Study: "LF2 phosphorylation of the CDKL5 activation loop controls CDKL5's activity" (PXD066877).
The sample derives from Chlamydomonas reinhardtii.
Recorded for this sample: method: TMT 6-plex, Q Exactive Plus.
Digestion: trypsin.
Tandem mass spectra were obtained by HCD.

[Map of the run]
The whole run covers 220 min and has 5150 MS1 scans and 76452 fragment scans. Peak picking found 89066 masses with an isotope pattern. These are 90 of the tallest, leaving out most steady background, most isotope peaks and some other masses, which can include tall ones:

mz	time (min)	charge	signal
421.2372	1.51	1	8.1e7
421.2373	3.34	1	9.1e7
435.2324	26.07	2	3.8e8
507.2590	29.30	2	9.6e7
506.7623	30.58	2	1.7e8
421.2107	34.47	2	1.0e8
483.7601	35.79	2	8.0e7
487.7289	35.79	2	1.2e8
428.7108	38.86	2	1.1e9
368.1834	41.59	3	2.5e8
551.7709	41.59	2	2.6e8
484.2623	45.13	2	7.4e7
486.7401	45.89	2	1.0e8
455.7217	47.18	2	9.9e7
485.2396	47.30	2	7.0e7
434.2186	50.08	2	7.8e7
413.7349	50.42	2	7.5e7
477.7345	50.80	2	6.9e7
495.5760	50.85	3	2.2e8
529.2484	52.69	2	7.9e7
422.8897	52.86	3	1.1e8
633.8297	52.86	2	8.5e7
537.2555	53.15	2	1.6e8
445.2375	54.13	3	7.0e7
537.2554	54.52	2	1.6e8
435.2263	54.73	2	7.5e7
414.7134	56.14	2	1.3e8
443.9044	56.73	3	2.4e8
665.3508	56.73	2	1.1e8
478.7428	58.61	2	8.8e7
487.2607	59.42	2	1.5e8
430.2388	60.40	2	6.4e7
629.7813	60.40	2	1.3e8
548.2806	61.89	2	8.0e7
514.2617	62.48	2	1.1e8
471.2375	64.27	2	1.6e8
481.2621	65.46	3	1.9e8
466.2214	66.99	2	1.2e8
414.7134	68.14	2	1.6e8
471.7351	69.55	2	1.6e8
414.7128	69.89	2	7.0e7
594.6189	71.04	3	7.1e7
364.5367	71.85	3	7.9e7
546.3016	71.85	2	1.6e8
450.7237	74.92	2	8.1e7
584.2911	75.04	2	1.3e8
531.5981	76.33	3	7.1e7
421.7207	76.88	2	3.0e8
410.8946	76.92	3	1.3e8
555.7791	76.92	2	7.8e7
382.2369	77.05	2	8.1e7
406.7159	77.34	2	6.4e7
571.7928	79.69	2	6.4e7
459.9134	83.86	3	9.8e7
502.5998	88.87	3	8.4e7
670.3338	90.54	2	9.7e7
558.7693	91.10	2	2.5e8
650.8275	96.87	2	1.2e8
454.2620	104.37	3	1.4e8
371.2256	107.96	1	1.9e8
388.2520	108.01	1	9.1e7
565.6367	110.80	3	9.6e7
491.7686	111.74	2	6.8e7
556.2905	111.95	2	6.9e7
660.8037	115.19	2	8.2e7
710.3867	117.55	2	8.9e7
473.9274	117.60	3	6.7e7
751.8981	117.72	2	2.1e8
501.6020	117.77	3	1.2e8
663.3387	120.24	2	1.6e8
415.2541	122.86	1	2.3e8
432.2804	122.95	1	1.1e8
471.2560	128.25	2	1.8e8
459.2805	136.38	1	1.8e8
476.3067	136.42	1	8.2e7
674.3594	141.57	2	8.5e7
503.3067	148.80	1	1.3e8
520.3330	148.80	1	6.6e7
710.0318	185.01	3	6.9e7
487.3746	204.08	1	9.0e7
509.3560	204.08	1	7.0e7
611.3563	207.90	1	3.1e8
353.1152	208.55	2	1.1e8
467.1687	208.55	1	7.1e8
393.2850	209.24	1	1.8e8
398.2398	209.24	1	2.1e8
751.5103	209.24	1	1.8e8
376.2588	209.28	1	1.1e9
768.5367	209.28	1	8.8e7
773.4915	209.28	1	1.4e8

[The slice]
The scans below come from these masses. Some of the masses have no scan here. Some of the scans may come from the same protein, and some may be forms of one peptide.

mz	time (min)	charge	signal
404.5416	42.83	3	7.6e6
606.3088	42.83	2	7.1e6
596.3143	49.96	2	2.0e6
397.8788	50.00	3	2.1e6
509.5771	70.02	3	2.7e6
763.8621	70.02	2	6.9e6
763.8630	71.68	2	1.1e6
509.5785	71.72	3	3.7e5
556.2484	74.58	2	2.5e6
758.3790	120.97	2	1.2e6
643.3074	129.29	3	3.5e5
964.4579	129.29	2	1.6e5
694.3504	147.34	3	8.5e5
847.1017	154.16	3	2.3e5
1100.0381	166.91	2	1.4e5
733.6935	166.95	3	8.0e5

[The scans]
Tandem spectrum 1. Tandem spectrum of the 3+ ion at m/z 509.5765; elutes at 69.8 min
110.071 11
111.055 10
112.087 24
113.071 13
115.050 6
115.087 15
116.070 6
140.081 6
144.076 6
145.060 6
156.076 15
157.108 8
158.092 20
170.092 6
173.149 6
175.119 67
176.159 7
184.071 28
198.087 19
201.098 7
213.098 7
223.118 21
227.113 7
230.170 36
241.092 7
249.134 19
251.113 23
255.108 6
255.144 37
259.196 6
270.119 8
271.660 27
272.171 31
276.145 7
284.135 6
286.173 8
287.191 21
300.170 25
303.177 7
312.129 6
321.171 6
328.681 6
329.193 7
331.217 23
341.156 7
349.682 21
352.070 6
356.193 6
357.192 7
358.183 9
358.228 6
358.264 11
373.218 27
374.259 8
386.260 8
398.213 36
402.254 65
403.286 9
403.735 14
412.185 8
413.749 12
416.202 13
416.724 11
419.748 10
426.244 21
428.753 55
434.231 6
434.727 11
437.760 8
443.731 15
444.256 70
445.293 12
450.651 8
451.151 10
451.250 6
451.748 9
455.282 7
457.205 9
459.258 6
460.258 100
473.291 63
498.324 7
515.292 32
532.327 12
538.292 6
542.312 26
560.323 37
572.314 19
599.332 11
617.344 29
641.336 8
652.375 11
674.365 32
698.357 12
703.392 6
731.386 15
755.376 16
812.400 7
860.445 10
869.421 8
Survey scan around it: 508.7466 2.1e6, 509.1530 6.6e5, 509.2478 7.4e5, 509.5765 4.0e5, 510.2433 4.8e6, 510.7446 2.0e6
Peak identities: 112.087 immonium R-NH3 | 115.050 internal GG | 145.060 internal SG | 157.108 y1-H2O | 158.092 y1-NH3 | 175.119 y1 | 230.170 tag ion | 255.144 y2-NH3 | 272.171 y2 | 321.171 y7-H3PO4++ | 331.217 b1 | 349.682 y8-H3PO4++ | 356.193 y3-NH3 | 373.218 y3 | 374.259 a2 | 402.254 b2 | 426.244 y4-H2O | 444.256 y4 | 445.293 a3 | 455.282 b3-H2O | 473.291 b3 | 515.292 y5 | 532.327 a4 | 542.312 b4-H2O | 560.323 b4 | 572.314 y6 | 599.332 b5-H2O | 617.344 b5 | 641.336 y7-H3PO4 | 674.365 b6 | 698.357 y8-H3PO4 | 703.392 a7 | 731.386 b7 | 755.376 y9-H3PO4 | 812.400 y10-H3PO4 | 869.421 y11-H3PO4
Sequence: [+229.1629]-TAASGGGGS[+79.9663]GAATPR (very high, 99%)

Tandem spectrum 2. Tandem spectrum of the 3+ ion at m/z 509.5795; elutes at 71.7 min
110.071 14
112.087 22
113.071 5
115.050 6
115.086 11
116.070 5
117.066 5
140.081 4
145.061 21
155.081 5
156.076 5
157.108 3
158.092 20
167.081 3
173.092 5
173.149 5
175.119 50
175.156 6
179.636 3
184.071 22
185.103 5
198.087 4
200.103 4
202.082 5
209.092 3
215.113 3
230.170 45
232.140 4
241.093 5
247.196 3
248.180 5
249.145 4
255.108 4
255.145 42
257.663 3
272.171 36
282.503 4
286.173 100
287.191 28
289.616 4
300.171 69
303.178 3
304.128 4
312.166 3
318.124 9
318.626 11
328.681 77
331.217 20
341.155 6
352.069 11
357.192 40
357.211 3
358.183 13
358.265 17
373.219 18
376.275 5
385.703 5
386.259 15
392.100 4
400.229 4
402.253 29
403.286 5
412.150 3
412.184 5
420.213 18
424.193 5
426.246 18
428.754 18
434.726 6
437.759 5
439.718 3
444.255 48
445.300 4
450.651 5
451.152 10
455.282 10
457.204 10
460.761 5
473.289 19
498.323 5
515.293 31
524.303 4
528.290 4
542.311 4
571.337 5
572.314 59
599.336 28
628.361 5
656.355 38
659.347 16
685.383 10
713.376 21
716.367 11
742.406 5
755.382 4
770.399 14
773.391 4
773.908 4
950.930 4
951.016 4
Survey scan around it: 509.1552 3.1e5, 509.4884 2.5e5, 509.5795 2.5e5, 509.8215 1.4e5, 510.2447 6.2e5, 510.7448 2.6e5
The same precursor as scan 1, but 2 min later. A modification may sit on another residue here, which would move the fragments between the two sites. Recurring here: that scan's b2, b3, y1, y2, y3, y4, y5 and y6.
Peak identities: 112.087 immonium R-NH3 | 157.108 y1-H2O | 158.092 y1-NH3 | 175.119 y1 | 184.071 internal GGS-H2O | 200.103 internal GAA | 202.082 internal GGS | 230.170 tag ion | 249.145 y5-H2O++ | 255.145 y2-NH3 | 272.171 y2 | 331.217 b1 | 373.219 y3 | 402.253 b2 | 426.246 y4-H2O | 444.255 y4 | 445.300 a3 | 455.282 b3-H2O | 473.289 b3 | 515.293 y5 | 542.311 b4-H3PO4 | 572.314 y6 | 599.336 b5-H3PO4 | 656.355 b6-H3PO4 | 659.347 y7 | 713.376 b7-H3PO4 | 716.367 y8 | 755.382 y9-H2O | 770.399 b8-H3PO4 | 773.391 y9
Sequence: [+229.1629]-TAAS[+79.9663]GGGGSGAATPR (very high, 99%)

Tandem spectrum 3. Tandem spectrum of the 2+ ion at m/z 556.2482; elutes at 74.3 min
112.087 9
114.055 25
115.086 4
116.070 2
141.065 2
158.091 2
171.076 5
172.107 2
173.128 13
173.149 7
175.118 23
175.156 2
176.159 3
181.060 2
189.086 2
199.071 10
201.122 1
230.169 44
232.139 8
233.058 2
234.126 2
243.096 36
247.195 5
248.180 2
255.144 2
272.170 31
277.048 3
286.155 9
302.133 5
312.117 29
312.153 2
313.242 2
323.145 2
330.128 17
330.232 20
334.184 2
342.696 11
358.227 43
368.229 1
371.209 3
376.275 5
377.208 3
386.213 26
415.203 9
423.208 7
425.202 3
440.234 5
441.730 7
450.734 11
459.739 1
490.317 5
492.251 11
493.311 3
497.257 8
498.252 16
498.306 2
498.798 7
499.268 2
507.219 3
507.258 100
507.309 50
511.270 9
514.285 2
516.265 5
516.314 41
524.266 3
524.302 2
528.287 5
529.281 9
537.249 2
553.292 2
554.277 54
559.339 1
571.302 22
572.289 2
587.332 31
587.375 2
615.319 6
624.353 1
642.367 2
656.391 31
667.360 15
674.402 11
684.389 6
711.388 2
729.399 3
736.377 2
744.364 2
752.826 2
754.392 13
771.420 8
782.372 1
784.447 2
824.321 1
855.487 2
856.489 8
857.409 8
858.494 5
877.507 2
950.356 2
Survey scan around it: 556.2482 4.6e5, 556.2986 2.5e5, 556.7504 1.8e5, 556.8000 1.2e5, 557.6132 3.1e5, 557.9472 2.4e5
Peak identities: 112.087 immonium R-NH3 | 114.055 b1 | 158.091 y1-NH3 | 175.118 y1 | 232.139 y2 | 243.096 b2 | 286.155 y6-H3PO4++ | 302.133 a3 | 312.117 b3-H2O | 330.128 b3 | 342.696 y7-H3PO4++ | 386.213 y8-H3PO4++ | 425.202 b4-H2O | 450.734 y9-H3PO4++ | 507.258 prec-H3PO4++ | 514.285 y5-H3PO4 | 571.302 y6-H3PO4 | 684.389 y7-H3PO4 | 771.420 y8-H3PO4
Sequence: [+42.0106]-AESLGGS[+79.9663]RGR (very high, 99%)

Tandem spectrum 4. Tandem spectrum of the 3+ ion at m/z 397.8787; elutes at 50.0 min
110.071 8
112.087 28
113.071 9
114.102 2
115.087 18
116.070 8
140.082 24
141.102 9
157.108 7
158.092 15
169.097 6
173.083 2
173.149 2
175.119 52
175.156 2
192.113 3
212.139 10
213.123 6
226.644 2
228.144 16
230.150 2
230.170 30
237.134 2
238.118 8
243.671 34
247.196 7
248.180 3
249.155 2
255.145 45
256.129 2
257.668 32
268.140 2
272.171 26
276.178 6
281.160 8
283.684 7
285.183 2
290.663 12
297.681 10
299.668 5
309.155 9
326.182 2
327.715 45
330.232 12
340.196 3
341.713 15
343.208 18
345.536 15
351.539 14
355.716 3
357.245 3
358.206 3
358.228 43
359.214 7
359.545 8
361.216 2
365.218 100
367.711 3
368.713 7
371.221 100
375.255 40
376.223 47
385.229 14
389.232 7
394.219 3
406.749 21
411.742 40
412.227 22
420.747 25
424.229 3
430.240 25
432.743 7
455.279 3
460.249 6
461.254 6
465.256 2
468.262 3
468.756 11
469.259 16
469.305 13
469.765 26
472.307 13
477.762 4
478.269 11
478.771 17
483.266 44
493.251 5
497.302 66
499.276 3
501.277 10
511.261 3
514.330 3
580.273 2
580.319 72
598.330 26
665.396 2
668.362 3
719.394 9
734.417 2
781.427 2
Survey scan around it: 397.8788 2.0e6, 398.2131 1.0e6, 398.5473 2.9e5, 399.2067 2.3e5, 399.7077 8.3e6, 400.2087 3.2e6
Peak identities: 112.087 immonium R-NH3 | 141.102 internal PA-CO | 157.108 y1-H2O | 158.092 y1-NH3 | 169.097 internal PA | 175.119 y1 | 230.170 tag ion | 249.155 b2-NH3++ | 255.145 y2-NH3 | 257.668 b2++ | 272.171 y2 | 290.663 y6-H3PO4++ | 297.681 b3-NH3++ | 326.182 y3-NH3 | 330.232 a1 | 341.713 b4++ | 343.208 y3 | 358.228 b1 | 365.218 prec-H3PO4+++ | 368.713 y7-H3PO4++ | 376.223 b5-H3PO4++ | 411.742 b6-H3PO4++ | 412.227 y4-H3PO4 | 483.266 y5-H3PO4 | 497.302 b2-NH3 | 514.330 b2 | 580.319 y6-H3PO4 | 665.396 b4-NH3
Sequence: [+229.1629]-QRPAS[+79.9663]APR (high, 95%)

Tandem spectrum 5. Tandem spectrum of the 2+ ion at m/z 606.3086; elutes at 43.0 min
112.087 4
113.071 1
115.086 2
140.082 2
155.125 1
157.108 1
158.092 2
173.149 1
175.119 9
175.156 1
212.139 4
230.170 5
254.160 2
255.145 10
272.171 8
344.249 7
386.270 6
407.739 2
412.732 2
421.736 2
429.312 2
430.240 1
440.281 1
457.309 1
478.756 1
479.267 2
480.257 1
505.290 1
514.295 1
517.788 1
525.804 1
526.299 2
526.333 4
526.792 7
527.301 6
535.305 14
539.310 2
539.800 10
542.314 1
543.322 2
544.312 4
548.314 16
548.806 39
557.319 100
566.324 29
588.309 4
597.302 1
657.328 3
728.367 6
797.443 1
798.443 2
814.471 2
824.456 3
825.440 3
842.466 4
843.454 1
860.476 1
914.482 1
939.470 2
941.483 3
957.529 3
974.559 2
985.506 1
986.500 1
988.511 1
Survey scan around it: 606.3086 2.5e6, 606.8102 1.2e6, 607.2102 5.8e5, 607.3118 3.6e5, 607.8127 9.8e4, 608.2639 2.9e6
Peak identities: 112.087 immonium R-NH3 | 157.108 y1-H2O | 158.092 y1-NH3 | 175.119 y1 | 230.170 tag ion | 254.160 y2-H2O | 255.145 y2-NH3 | 272.171 y2 | 386.270 b1 | 421.736 b7-H3PO4++ | 429.312 a2 | 430.240 y4 | 440.281 b2-NH3 | 457.309 b2 | 526.333 b3-H3PO4 | 557.319 prec-H3PO4++ | 588.309 y6 | 597.302 prec-H2O++ | 657.328 y7-H3PO4 | 728.367 y8-H3PO4 | 842.466 b7-H3PO4
Sequence: [+229.1629]-RAS[+79.9663]GTGTPR (high, 95%)

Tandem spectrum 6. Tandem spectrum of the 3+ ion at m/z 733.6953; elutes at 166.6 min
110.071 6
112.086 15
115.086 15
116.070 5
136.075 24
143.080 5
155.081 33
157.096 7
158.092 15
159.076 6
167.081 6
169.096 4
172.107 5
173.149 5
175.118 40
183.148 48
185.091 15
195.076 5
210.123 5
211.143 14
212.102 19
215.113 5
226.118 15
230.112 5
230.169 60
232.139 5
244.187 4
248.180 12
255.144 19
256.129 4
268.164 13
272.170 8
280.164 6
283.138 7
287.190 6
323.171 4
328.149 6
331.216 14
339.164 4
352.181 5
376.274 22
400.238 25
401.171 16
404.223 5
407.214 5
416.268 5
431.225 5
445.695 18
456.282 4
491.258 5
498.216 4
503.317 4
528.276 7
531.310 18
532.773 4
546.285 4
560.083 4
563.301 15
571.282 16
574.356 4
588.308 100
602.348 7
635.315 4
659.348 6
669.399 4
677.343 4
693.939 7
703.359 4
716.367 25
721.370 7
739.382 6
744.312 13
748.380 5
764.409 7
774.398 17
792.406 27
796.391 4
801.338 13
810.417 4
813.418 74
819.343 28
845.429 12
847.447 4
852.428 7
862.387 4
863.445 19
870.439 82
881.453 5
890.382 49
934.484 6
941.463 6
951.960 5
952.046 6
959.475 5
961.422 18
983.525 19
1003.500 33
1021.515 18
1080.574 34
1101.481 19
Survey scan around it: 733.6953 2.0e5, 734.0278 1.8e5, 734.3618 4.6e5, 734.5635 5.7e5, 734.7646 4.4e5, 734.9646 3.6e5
Peak identities: 112.086 immonium R-NH3 | 115.086 internal AA-CO | 136.075 immonium Y | 143.080 internal AA | 155.081 internal GP | 157.096 internal SP-CO | 158.092 y1-NH3 | 159.076 internal TG | 167.081 internal SP-H2O | 169.096 internal AP | 175.118 y1 | 183.148 internal PL-CO | 185.091 internal SP | 211.143 internal PL | 212.102 internal GPG | 215.113 y2-NH3 | 226.118 internal PGA | 230.112 internal TGA | 230.169 tag ion | 232.139 y2 | 256.129 internal ASP | 268.164 internal PLG | 283.138 internal GPGA | 323.171 internal PGAP | 331.216 b1 | 400.238 b2-H3PO4 | 404.223 y4 | 407.214 y9++ | 491.258 y5 | 498.216 b2 | 563.301 b3-H3PO4 | 571.282 y6-NH3 | 588.308 y6 | 659.348 y7 | 716.367 y8 | 721.370 b5-H3PO4 | 744.312 b4-H2O | 792.406 b6-H3PO4 | 796.391 y9-NH3 | 801.338 b5-H2O | 813.418 y9 | 819.343 b5 | 852.428 y10-H2O | 862.387 a6 | 863.445 b7-H3PO4 | 870.439 y10 | 890.382 b6 | 934.484 b8-H3PO4 | 961.422 b7 | 983.525 y11 | 1021.515 b9-H3PO4 | 1080.574 y12 | 1101.481 b9-H2O
Sequence: [+229.1629]-TS[+79.9663]YTGAAASPLGPGAPSATGR (very high, 98%)

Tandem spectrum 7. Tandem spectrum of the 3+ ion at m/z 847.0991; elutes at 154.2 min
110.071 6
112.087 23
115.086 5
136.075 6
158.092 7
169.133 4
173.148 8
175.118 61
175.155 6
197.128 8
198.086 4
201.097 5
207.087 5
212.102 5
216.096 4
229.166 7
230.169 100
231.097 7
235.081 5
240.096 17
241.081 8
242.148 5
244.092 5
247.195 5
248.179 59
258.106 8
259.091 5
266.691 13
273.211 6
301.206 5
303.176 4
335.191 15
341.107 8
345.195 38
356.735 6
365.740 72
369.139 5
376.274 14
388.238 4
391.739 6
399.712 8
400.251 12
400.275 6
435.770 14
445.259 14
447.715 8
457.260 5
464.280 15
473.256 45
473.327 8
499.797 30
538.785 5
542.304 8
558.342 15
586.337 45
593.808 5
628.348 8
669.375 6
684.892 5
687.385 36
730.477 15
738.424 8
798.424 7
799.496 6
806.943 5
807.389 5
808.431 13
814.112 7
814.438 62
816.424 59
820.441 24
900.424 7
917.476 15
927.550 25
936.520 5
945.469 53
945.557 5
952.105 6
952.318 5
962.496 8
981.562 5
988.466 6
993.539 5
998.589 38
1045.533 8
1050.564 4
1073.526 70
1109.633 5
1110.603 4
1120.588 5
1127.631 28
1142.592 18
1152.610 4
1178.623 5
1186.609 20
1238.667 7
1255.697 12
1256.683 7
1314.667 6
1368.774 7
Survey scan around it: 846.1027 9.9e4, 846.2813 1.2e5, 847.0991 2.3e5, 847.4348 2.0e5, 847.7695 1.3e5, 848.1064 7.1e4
Peak identities: 112.087 immonium R-NH3 | 158.092 y1-NH3 | 175.118 y1 | 230.169 tag ion | 231.097 internal TE | 240.096 internal EQ-H2O | 241.081 internal EE-H2O | 242.148 internal QL | 258.106 internal EQ | 259.091 internal EE | 266.691 y2++ | 345.195 b1 | 356.735 y4-H2O++ | 365.740 y4++ | 400.251 y5-H3PO4++ | 435.770 y6-H3PO4++ | 445.259 a2 | 464.280 y7-H3PO4++ | 473.256 b2 | 499.797 y8-H3PO4++ | 558.342 a3 | 586.337 b3 | 628.348 y10-H3PO4++ | 669.375 b4-H2O | 684.892 y11-H3PO4++ | 687.385 b4 | 730.477 y4 | 799.496 y5-H3PO4 | 814.438 prec-H3PO4+++ | 816.424 b5 | 917.476 a6 | 927.550 y7-H3PO4 | 945.469 b6 | 998.589 y8-H3PO4 | 1045.533 a7 | 1073.526 b7 | 1127.631 y9-H3PO4 | 1186.609 b8 | 1255.697 y10-H3PO4 | 1314.667 b9 | 1368.774 y11-H3PO4
Sequence: [+229.1629]-DQLTEEQLQEAGAS[+79.9663]PTK[+229.1629]R (very high, 99%)

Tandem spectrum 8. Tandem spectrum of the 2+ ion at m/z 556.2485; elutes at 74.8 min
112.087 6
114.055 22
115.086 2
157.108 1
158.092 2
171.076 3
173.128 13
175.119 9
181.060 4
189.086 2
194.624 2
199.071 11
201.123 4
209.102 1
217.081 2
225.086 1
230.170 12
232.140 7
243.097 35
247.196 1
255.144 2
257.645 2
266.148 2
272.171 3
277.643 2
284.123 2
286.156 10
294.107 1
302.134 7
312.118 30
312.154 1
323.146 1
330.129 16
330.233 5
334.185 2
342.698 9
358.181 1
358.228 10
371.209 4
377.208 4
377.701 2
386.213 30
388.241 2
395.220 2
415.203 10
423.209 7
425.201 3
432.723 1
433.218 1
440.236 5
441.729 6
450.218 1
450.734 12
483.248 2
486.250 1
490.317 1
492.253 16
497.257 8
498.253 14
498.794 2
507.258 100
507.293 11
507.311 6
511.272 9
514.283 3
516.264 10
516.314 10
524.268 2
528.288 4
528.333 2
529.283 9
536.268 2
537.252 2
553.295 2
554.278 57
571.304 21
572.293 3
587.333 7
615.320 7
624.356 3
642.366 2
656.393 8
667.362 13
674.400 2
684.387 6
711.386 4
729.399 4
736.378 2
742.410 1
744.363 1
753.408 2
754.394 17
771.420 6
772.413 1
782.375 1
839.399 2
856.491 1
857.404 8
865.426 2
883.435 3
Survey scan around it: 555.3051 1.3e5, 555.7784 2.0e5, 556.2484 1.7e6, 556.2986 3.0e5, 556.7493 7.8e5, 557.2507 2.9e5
Same precursor as scan 3. Shared peaks include scan 3's b1, b2, b3, y1 and y2.
Peak identities: 112.087 immonium R-NH3 | 114.055 b1 | 157.108 y1-H2O | 158.092 y1-NH3 | 173.128 internal SL-CO | 175.119 y1 | 189.086 internal ES-CO | 199.071 internal ES-H2O | 201.123 internal SL | 217.081 internal ES | 225.086 b2-H2O | 232.140 y2 | 243.097 b2 | 257.645 y5-H3PO4++ | 286.156 y6-H3PO4++ | 302.134 a3 | 312.118 b3-H2O | 330.129 b3 | 342.698 y7-H3PO4++ | 386.213 y8-H3PO4++ | 388.241 y3 | 425.201 b4-H2O | 450.734 y9-H3PO4++ | 507.258 prec-H3PO4++ | 514.283 y5-H3PO4 | 571.304 y6-H3PO4 | 684.387 y7-H3PO4 | 771.420 y8-H3PO4 | 839.399 b9-H3PO4
Sequence: [+42.0106]-AESLGGS[+79.9663]RGR (very high, 99%)

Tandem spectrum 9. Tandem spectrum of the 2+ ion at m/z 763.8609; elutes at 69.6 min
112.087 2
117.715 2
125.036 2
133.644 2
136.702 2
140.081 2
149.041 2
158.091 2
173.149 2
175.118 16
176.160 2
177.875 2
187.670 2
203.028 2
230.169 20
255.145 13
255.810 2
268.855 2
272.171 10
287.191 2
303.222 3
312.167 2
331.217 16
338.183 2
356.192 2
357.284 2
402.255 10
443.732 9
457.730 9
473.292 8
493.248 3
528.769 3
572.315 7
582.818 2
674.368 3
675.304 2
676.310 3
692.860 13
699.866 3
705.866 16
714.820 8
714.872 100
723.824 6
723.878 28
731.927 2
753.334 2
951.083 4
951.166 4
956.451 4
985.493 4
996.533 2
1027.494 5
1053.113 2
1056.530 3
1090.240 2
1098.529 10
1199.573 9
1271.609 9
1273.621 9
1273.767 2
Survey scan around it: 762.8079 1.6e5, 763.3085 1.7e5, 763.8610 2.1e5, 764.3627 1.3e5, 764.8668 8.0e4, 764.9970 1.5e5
The same neutral mass as scan 1, at another charge and at about the same time. Recurring here: scan 1's b1, b2, b3, b6, y1, y2 and y6.
Peak identities: 112.087 immonium R-NH3 | 158.091 y1-NH3 | 175.118 y1 | 230.169 tag ion | 255.145 y2-NH3 | 272.171 y2 | 303.222 a1 | 331.217 b1 | 356.192 y3-NH3 | 402.255 b2 | 473.292 b3 | 572.315 y6 | 674.368 b6 | 714.872 prec-H3PO4++ | 956.451 y12-H3PO4 | 985.493 b11-H3PO4 | 1027.494 y13-H3PO4 | 1056.530 b12-H3PO4 | 1098.529 y14-H3PO4
Sequence: [+229.1629]-TAASGGGGS[+79.9663]GAATPR (high, 90%); alternatively [+229.1629]-TAAS[+79.9663]GGGGSGAATPR (very low, 5%)
The site of the modification is ambiguous.

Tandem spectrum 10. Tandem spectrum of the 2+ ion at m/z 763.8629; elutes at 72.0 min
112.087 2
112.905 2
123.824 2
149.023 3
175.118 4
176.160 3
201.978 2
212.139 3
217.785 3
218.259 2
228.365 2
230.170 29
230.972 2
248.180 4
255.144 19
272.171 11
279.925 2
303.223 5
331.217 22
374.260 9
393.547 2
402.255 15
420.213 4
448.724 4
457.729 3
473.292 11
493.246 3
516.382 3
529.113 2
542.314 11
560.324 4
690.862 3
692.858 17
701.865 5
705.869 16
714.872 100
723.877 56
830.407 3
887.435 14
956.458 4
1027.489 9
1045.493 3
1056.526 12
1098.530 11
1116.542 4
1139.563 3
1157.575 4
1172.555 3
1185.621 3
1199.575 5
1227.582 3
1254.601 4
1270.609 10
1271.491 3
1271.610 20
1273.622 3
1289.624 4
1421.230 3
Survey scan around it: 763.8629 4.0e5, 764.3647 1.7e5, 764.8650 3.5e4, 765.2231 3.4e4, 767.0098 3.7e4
The same neutral mass as scan 1, in a different charge state, but 2 min later. A modification may sit on another residue here, which would move the fragments between the two sites. Recurring here: scan 1's b1, b2, b3, y1 and y2.
Peak identities: 112.087 immonium R-NH3 | 175.118 y1 | 230.170 tag ion | 255.144 y2-NH3 | 272.171 y2 | 303.223 a1 | 331.217 b1 | 374.260 a2 | 402.255 b2 | 473.292 b3 | 542.314 b4-H3PO4 | 714.872 prec-H3PO4++ | 830.407 y10 | 887.435 y11 | 956.458 y12-H3PO4 | 1027.489 y13-H3PO4 | 1056.526 b12-H3PO4 | 1098.530 y14-H3PO4 | 1157.575 b13-H3PO4
Sequence: [+229.1629]-TAAS[+79.9663]GGGGSGAATPR (high, 95%)

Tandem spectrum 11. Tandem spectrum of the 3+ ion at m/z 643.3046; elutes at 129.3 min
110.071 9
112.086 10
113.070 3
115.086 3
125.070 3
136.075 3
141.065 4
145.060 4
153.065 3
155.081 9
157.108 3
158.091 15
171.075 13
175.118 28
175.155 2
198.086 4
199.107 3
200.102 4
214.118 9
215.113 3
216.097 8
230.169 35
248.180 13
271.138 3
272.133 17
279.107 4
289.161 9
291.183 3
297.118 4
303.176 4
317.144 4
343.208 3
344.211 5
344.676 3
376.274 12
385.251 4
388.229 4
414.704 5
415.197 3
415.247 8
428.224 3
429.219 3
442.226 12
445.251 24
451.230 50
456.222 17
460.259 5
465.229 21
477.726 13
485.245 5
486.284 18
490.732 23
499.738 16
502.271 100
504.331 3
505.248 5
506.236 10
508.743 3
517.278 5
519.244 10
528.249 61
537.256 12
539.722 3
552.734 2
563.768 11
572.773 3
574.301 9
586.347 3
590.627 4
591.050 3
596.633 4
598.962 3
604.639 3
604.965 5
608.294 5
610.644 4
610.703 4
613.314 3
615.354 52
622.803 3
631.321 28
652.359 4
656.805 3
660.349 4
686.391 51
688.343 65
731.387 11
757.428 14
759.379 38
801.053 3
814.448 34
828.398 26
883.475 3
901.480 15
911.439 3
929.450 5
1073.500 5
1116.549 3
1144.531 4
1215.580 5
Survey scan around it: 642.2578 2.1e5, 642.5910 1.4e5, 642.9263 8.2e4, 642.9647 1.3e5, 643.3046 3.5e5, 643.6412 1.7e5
Peak identities: 112.086 immonium R-NH3 | 145.060 internal SG | 157.108 y1-H2O | 158.091 y1-NH3 | 175.118 y1 | 198.086 internal SGA-H2O | 200.102 internal GAA | 214.118 internal GGV | 215.113 y2-NH3 | 216.097 internal SGA | 230.169 tag ion | 271.138 internal GGVG | 272.133 y3-NH3 | 289.161 y3 | 317.144 internal TSGA | 388.229 y4 | 428.224 y5-NH3 | 445.251 y5 | 460.259 b2 | 485.245 y6-NH3 | 502.271 y6 | 517.278 b3 | 574.301 b4 | 610.644 prec-H3PO4+++ | 613.314 b5-H2O | 615.354 y7 | 631.321 b5 | 660.349 a6 | 686.391 y8 | 688.343 b6 | 731.387 a7 | 757.428 y9 | 759.379 b7 | 814.448 y10 | 828.398 b8-H3PO4 | 883.475 y11-H2O | 901.480 y11 | 929.450 b9-H3PO4 | 1073.500 b11-H3PO4 | 1144.531 b12-H3PO4 | 1215.580 b13-H3PO4
Sequence: [+229.1629]-TEGGGGAS[+79.9663]TSGAALGGVGGR (very high, 98%)

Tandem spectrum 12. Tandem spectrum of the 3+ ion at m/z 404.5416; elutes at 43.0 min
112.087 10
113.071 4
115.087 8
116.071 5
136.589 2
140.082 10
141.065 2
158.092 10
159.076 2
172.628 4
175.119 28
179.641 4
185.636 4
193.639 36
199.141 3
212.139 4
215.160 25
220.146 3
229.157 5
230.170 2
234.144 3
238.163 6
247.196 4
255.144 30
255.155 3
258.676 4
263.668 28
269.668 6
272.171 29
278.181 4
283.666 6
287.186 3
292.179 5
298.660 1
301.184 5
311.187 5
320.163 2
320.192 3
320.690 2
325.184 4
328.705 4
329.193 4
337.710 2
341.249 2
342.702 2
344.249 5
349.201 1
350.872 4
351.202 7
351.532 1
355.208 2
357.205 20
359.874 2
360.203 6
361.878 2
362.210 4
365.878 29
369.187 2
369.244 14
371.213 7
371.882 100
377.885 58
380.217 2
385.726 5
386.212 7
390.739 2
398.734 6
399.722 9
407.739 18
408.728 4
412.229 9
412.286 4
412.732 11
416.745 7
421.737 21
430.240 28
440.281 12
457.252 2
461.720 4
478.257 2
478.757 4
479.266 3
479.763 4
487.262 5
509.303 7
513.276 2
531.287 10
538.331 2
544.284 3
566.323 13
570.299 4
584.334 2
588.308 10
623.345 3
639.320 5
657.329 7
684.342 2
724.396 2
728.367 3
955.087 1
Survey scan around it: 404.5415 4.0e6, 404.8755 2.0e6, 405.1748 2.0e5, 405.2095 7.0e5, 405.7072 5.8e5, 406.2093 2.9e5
Same neutral mass as scan 5, in a different charge state and at about the same time. Shared peaks include scan 5's y1, y2, y4 and y6.
Peak identities: 112.087 immonium R-NH3 | 136.589 y2++ | 141.065 internal GT-H2O | 158.092 y1-NH3 | 159.076 internal GT | 175.119 y1 | 193.639 b1++ | 229.157 b2++ | 230.170 tag ion | 255.144 y2-NH3 | 263.668 b3-H3PO4++ | 272.171 y2 | 292.179 b4-H3PO4++ | 342.702 b5-H3PO4++ | 355.208 y3-H2O | 371.213 b6-H3PO4++ | 371.882 prec-H3PO4+++ | 412.229 y4-H2O | 421.737 b7-H3PO4++ | 430.240 y4 | 440.281 b2-NH3 | 461.720 b7-H2O++ | 513.276 y5-H2O | 531.287 y5 | 570.299 y6-H2O | 588.308 y6 | 657.329 y7-H3PO4 | 728.367 y8-H3PO4
Sequence: [+229.1629]-RAS[+79.9663]GTGTPR (very high, 99%)

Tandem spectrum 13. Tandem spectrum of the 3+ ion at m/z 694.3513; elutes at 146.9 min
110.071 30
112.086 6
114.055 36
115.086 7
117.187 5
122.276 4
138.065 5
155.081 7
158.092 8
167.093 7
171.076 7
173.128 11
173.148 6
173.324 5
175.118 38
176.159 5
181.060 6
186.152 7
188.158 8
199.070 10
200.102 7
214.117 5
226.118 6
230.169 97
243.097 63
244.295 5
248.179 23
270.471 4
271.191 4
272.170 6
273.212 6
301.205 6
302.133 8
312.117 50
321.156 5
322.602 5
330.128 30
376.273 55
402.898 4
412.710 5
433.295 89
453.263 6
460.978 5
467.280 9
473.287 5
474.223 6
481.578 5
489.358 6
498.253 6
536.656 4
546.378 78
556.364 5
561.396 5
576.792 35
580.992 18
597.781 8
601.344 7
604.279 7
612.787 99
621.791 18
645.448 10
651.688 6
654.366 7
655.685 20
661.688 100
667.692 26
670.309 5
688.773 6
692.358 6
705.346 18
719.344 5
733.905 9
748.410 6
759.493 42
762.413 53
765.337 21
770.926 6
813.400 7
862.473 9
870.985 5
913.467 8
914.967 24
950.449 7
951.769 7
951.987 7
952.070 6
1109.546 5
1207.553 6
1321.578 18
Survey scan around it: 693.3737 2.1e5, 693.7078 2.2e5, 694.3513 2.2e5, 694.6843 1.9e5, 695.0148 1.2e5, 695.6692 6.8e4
Relative to scan 8, this peptide measures about 969.55 Da heavier. Shared peaks include that scan's b1, b2 and b3.
Peak identities: 112.086 immonium R-NH3 | 114.055 b1 | 214.117 internal NV | 230.169 tag ion | 243.097 b2 | 302.133 a3 | 312.117 b3-H2O | 330.128 b3 | 376.273 y1 | 433.295 y2 | 498.253 b10-H3PO4++ | 546.378 y3 | 601.344 y9++ | 612.787 b12-H3PO4++ | 645.448 y4 | 661.688 prec-H3PO4+++ | 719.344 b14-H3PO4++ | 759.493 y5 | 770.926 y13-H3PO4++ | 870.985 y15-H3PO4++ | 1109.546 b11-H3PO4
Sequence: [+42.0106]-AESLGGS[+79.9663]RGRNDNVLGK[+229.1629] (very high, 98%)

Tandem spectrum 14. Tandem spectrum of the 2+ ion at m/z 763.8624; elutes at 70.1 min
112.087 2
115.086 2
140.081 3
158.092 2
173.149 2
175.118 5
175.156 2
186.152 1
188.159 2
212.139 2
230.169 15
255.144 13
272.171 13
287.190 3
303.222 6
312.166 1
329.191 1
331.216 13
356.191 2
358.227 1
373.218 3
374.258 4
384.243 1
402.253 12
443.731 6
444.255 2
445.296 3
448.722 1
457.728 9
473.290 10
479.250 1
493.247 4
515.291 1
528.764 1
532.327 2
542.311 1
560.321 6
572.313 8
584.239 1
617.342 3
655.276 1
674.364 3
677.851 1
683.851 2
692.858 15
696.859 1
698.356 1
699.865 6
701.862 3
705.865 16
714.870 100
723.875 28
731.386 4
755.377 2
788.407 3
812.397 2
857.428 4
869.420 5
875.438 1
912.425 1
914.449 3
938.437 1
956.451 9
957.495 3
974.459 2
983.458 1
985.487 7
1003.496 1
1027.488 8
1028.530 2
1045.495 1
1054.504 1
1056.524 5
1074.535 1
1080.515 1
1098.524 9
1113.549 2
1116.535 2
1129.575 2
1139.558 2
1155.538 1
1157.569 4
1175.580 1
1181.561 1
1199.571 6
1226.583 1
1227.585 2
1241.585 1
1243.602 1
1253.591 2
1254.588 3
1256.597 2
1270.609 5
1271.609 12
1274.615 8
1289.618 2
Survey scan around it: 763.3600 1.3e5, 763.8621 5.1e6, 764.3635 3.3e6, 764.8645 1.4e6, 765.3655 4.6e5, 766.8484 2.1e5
Same precursor as scan 10, but 2 min earlier. A modification may sit on another residue here, which would move the fragments between the two sites. The peaks in common include scan 10's b1, b2, b3, y1 and y2.
Peak identities: 112.087 immonium R-NH3 | 158.092 y1-NH3 | 175.118 y1 | 230.169 tag ion | 255.144 y2-NH3 | 272.171 y2 | 303.222 a1 | 331.216 b1 | 356.191 y3-NH3 | 373.218 y3 | 374.258 a2 | 384.243 b2-H2O | 402.253 b2 | 444.255 y4 | 445.296 a3 | 473.290 b3 | 515.291 y5 | 532.327 a4 | 542.311 b4-H2O | 560.321 b4 | 572.313 y6 | 617.342 b5 | 674.364 b6 | 698.356 y8-H3PO4 | 714.870 prec-H3PO4++ | 731.386 b7 | 755.377 y9-H3PO4 | 788.407 b8 | 812.397 y10-H3PO4 | 857.428 b9-H3PO4 | 869.420 y11-H3PO4 | 914.449 b10-H3PO4 | 956.451 y12-H3PO4 | 985.487 b11-H3PO4 | 1027.488 y13-H3PO4 | 1056.524 b12-H3PO4 | 1098.524 y14-H3PO4 | 1157.569 b13-H3PO4
Sequence: [+229.1629]-TAASGGGGS[+79.9663]GAATPR (very high, 99%)

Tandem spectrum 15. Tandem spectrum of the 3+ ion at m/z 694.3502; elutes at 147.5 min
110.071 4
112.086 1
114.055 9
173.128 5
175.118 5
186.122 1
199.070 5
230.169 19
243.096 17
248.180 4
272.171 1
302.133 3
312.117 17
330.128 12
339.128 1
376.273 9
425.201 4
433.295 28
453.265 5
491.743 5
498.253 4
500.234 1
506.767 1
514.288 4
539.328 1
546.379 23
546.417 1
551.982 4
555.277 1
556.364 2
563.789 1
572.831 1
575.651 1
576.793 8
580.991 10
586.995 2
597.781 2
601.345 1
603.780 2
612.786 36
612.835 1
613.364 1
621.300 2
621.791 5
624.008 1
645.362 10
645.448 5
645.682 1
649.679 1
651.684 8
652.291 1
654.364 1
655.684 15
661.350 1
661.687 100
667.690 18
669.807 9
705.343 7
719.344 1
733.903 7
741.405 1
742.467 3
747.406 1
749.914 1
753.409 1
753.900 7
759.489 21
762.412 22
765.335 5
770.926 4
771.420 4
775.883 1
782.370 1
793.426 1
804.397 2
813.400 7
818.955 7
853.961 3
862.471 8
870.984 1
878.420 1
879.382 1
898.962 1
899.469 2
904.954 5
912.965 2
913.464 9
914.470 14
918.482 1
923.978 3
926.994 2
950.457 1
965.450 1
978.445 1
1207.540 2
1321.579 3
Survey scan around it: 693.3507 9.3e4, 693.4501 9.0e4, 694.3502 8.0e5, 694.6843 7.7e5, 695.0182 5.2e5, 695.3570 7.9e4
The same precursor as scan 13. Shared peaks include that scan's b2, b3, y1, y2, y3, y4, y5 and y9++.
Peak identities: 112.086 immonium R-NH3 | 114.055 b1 | 230.169 tag ion | 243.096 b2 | 302.133 a3 | 312.117 b3-H2O | 330.128 b3 | 376.273 y1 | 425.201 b4-H2O | 433.295 y2 | 498.253 b10-H3PO4++ | 500.234 b5 | 546.379 y3 | 555.277 b11-H3PO4++ | 572.831 y8++ | 601.345 y9++ | 612.786 b12-H3PO4++ | 645.448 y4 | 661.687 prec-H3PO4+++ | 669.807 b13-H3PO4++ | 719.344 b14-H3PO4++ | 742.467 y5-NH3 | 759.489 y5 | 770.926 y13-H3PO4++ | 775.883 b15-H3PO4++ | 782.370 b8-H3PO4 | 804.397 b16-H3PO4++ | 870.984 y15-H3PO4++
Sequence: [+42.0106]-AESLGGS[+79.9663]RGRNDNVLGK[+229.1629] (very high, 98%)

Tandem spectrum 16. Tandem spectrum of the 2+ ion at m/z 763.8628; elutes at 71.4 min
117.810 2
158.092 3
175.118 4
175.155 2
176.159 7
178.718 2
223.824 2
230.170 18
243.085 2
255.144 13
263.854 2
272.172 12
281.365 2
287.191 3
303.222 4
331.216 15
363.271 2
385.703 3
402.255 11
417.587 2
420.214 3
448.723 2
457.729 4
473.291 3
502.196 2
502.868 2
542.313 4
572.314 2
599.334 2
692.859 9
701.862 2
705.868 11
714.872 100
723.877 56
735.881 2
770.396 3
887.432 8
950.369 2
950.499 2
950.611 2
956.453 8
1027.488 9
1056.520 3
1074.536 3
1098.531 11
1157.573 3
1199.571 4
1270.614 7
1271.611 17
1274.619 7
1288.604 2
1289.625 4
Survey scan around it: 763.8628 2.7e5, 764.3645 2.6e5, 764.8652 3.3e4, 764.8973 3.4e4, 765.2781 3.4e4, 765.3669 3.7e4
The same precursor as scan 10. Recurring here: scan 10's b1, b2, b3, y1, y2 and y11.
Peak identities: 158.092 y1-NH3 | 175.118 y1 | 230.170 tag ion | 255.144 y2-NH3 | 272.172 y2 | 303.222 a1 | 331.216 b1 | 402.255 b2 | 473.291 b3 | 542.313 b4-H3PO4 | 572.314 y6 | 599.334 b5-H3PO4 | 714.872 prec-H3PO4++ | 770.396 b8-H3PO4 | 887.432 y11 | 956.453 y12-H3PO4 | 1027.488 y13-H3PO4 | 1056.520 b12-H3PO4 | 1098.531 y14-H3PO4 | 1157.573 b13-H3PO4
Sequence: [+229.1629]-TAAS[+79.9663]GGGGSGAATPR (very high, 99%)

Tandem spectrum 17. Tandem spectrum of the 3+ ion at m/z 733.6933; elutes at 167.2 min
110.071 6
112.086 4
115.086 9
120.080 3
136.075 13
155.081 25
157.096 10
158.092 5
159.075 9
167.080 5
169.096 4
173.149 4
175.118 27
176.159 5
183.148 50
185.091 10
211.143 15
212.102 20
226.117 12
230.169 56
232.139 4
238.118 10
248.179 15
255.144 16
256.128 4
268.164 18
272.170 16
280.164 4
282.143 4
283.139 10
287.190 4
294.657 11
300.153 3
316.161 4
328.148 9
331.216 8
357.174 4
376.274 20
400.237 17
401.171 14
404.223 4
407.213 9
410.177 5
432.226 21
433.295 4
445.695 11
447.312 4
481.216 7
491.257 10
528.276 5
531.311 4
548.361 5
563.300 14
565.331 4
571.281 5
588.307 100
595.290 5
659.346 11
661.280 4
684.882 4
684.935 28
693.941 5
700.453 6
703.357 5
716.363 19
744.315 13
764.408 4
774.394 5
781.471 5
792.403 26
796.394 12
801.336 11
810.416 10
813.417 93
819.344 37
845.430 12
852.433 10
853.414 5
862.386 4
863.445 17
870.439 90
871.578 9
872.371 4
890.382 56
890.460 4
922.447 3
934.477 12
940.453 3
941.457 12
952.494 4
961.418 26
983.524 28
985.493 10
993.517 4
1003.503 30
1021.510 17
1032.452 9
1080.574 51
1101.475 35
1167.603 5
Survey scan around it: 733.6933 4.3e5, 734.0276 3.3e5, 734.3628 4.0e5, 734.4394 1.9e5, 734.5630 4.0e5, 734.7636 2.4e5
The same precursor as scan 6. Shared peaks include scan 6's y6, y7, y8, y9, y9++, y10, y11 and y12.
Peak identities: 112.086 immonium R-NH3 | 136.075 immonium Y | 155.081 internal GP | 157.096 internal SP-CO | 158.092 y1-NH3 | 159.075 internal TG | 167.080 internal SP-H2O | 169.096 internal AP | 175.118 y1 | 183.148 internal PL-CO | 185.091 internal SP | 211.143 internal PL | 212.102 internal GPG | 226.117 internal PGA | 230.169 tag ion | 232.139 y2 | 238.118 internal ASP-H2O | 256.128 internal ASP | 268.164 internal PLG | 283.139 internal GPGA | 294.657 y6++ | 316.161 y3-NH3 | 331.216 b1 | 357.174 internal PSAT | 400.237 b2-H3PO4 | 404.223 y4 | 407.213 y9++ | 491.257 y5 | 563.300 b3-H3PO4 | 571.281 y6-NH3 | 588.307 y6 | 659.346 y7 | 661.280 b3 | 716.363 y8 | 744.315 b4-H2O | 792.403 b6-H3PO4 | 796.394 y9-NH3 | 801.336 b5-H2O | 813.417 y9 | 819.344 b5 | 852.433 y10-H2O | 853.414 y10-NH3 | 862.386 a6 | 863.445 b7-H3PO4 | 870.439 y10 | 872.371 b6-H2O | 890.382 b6 | 934.477 b8-H3PO4 | 961.418 b7 | 983.524 y11 | 1021.510 b9-H3PO4 | 1032.452 b8 | 1080.574 y12 | 1101.475 b9-H2O | 1167.603 y13
Sequence: [+229.1629]-TS[+79.9663]YTGAAASPLGPGAPSATGR (very high, 98%)

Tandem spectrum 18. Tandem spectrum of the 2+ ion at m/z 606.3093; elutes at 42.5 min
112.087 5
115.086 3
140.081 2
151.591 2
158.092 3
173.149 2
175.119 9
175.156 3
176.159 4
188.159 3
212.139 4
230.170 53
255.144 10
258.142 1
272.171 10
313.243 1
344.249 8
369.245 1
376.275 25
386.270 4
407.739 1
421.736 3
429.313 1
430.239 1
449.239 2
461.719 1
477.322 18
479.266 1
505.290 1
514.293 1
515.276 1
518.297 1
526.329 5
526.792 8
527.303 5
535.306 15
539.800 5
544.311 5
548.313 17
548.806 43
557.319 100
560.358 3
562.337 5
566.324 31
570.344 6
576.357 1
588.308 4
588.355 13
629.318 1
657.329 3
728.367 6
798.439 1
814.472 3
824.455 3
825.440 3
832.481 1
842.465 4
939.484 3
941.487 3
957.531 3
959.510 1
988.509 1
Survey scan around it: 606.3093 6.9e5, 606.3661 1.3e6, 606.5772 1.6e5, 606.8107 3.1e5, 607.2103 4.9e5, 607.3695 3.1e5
The same neutral mass as scan 12, at another charge and at about the same time. Shared peaks include scan 12's y1, y2, y4 and y6.
Peak identities: 112.087 immonium R-NH3 | 158.092 y1-NH3 | 175.119 y1 | 230.170 tag ion | 255.144 y2-NH3 | 272.171 y2 | 386.270 b1 | 421.736 b7-H3PO4++ | 429.313 a2 | 430.239 y4 | 461.719 b7-H2O++ | 526.329 b3-H3PO4 | 557.319 prec-H3PO4++ | 588.308 y6 | 657.329 y7-H3PO4 | 728.367 y8-H3PO4 | 842.465 b7-H3PO4
Sequence: [+229.1629]-RAS[+79.9663]GTGTPR (high, 95%)

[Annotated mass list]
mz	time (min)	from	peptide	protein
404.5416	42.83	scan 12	[+229.1629]-RAS[+79.9663]GTGTPR	EML-like second beta-propeller domain-containing protein (A0A2K3DR49)
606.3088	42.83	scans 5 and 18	[+229.1629]-RAS[+79.9663]GTGTPR	EML-like second beta-propeller domain-containing protein (A0A2K3DR49)
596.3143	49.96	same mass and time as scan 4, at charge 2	[+229.1629]-QRPAS[+79.9663]APR	EML-like second beta-propeller domain-containing protein (A0A2K3DR49)
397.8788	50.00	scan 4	[+229.1629]-QRPAS[+79.9663]APR	EML-like second beta-propeller domain-containing protein (A0A2K3DR49)
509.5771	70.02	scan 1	[+229.1629]-TAASGGGGS[+79.9663]GAATPR	EML-like second beta-propeller domain-containing protein (A0A2K3DR49)
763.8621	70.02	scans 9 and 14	[+229.1629]-TAASGGGGS[+79.9663]GAATPR	EML-like second beta-propeller domain-containing protein (A0A2K3DR49)
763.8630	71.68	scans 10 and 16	[+229.1629]-TAAS[+79.9663]GGGGSGAATPR	EML-like second beta-propeller domain-containing protein (A0A2K3DR49)
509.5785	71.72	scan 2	[+229.1629]-TAAS[+79.9663]GGGGSGAATPR	EML-like second beta-propeller domain-containing protein (A0A2K3DR49)
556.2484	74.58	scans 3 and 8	[+42.0106]-AESLGGS[+79.9663]RGR	EML-like second beta-propeller domain-containing protein (A0A2K3DR49)
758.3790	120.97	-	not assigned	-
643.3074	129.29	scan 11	[+229.1629]-TEGGGGAS[+79.9663]TSGAALGGVGGR	EML-like second beta-propeller domain-containing protein (A0A2K3DR49)
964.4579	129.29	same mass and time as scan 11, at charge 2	[+229.1629]-TEGGGGAS[+79.9663]TSGAALGGVGGR	EML-like second beta-propeller domain-containing protein (A0A2K3DR49)
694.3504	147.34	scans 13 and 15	[+42.0106]-AESLGGS[+79.9663]RGRNDNVLGK[+229.1629]	EML-like second beta-propeller domain-containing protein (A0A2K3DR49)
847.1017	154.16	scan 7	[+229.1629]-DQLTEEQLQEAGAS[+79.9663]PTK[+229.1629]R	EML-like second beta-propeller domain-containing protein (A0A2K3DR49)
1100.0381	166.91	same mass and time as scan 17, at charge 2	[+229.1629]-TS[+79.9663]YTGAAASPLGPGAPSATGR	Uncharacterized protein (A0A2K3CRU7)
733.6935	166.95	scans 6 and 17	[+229.1629]-TS[+79.9663]YTGAAASPLGPGAPSATGR	Uncharacterized protein (A0A2K3CRU7)

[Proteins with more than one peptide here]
- Scans 1, 2, 3, 4, 5, 7, 8, 9, 10, 11, 12, 13, 14, 15, 16 and 18: 7 peptides of EML-like second beta-propeller domain-containing protein (CHLRE_06g303400v5, A0A2K3DR49). These scans cover residues 2-18, 87-94, 1562-1579, 1616-1624 and 1675-1709 of its 1749 residues.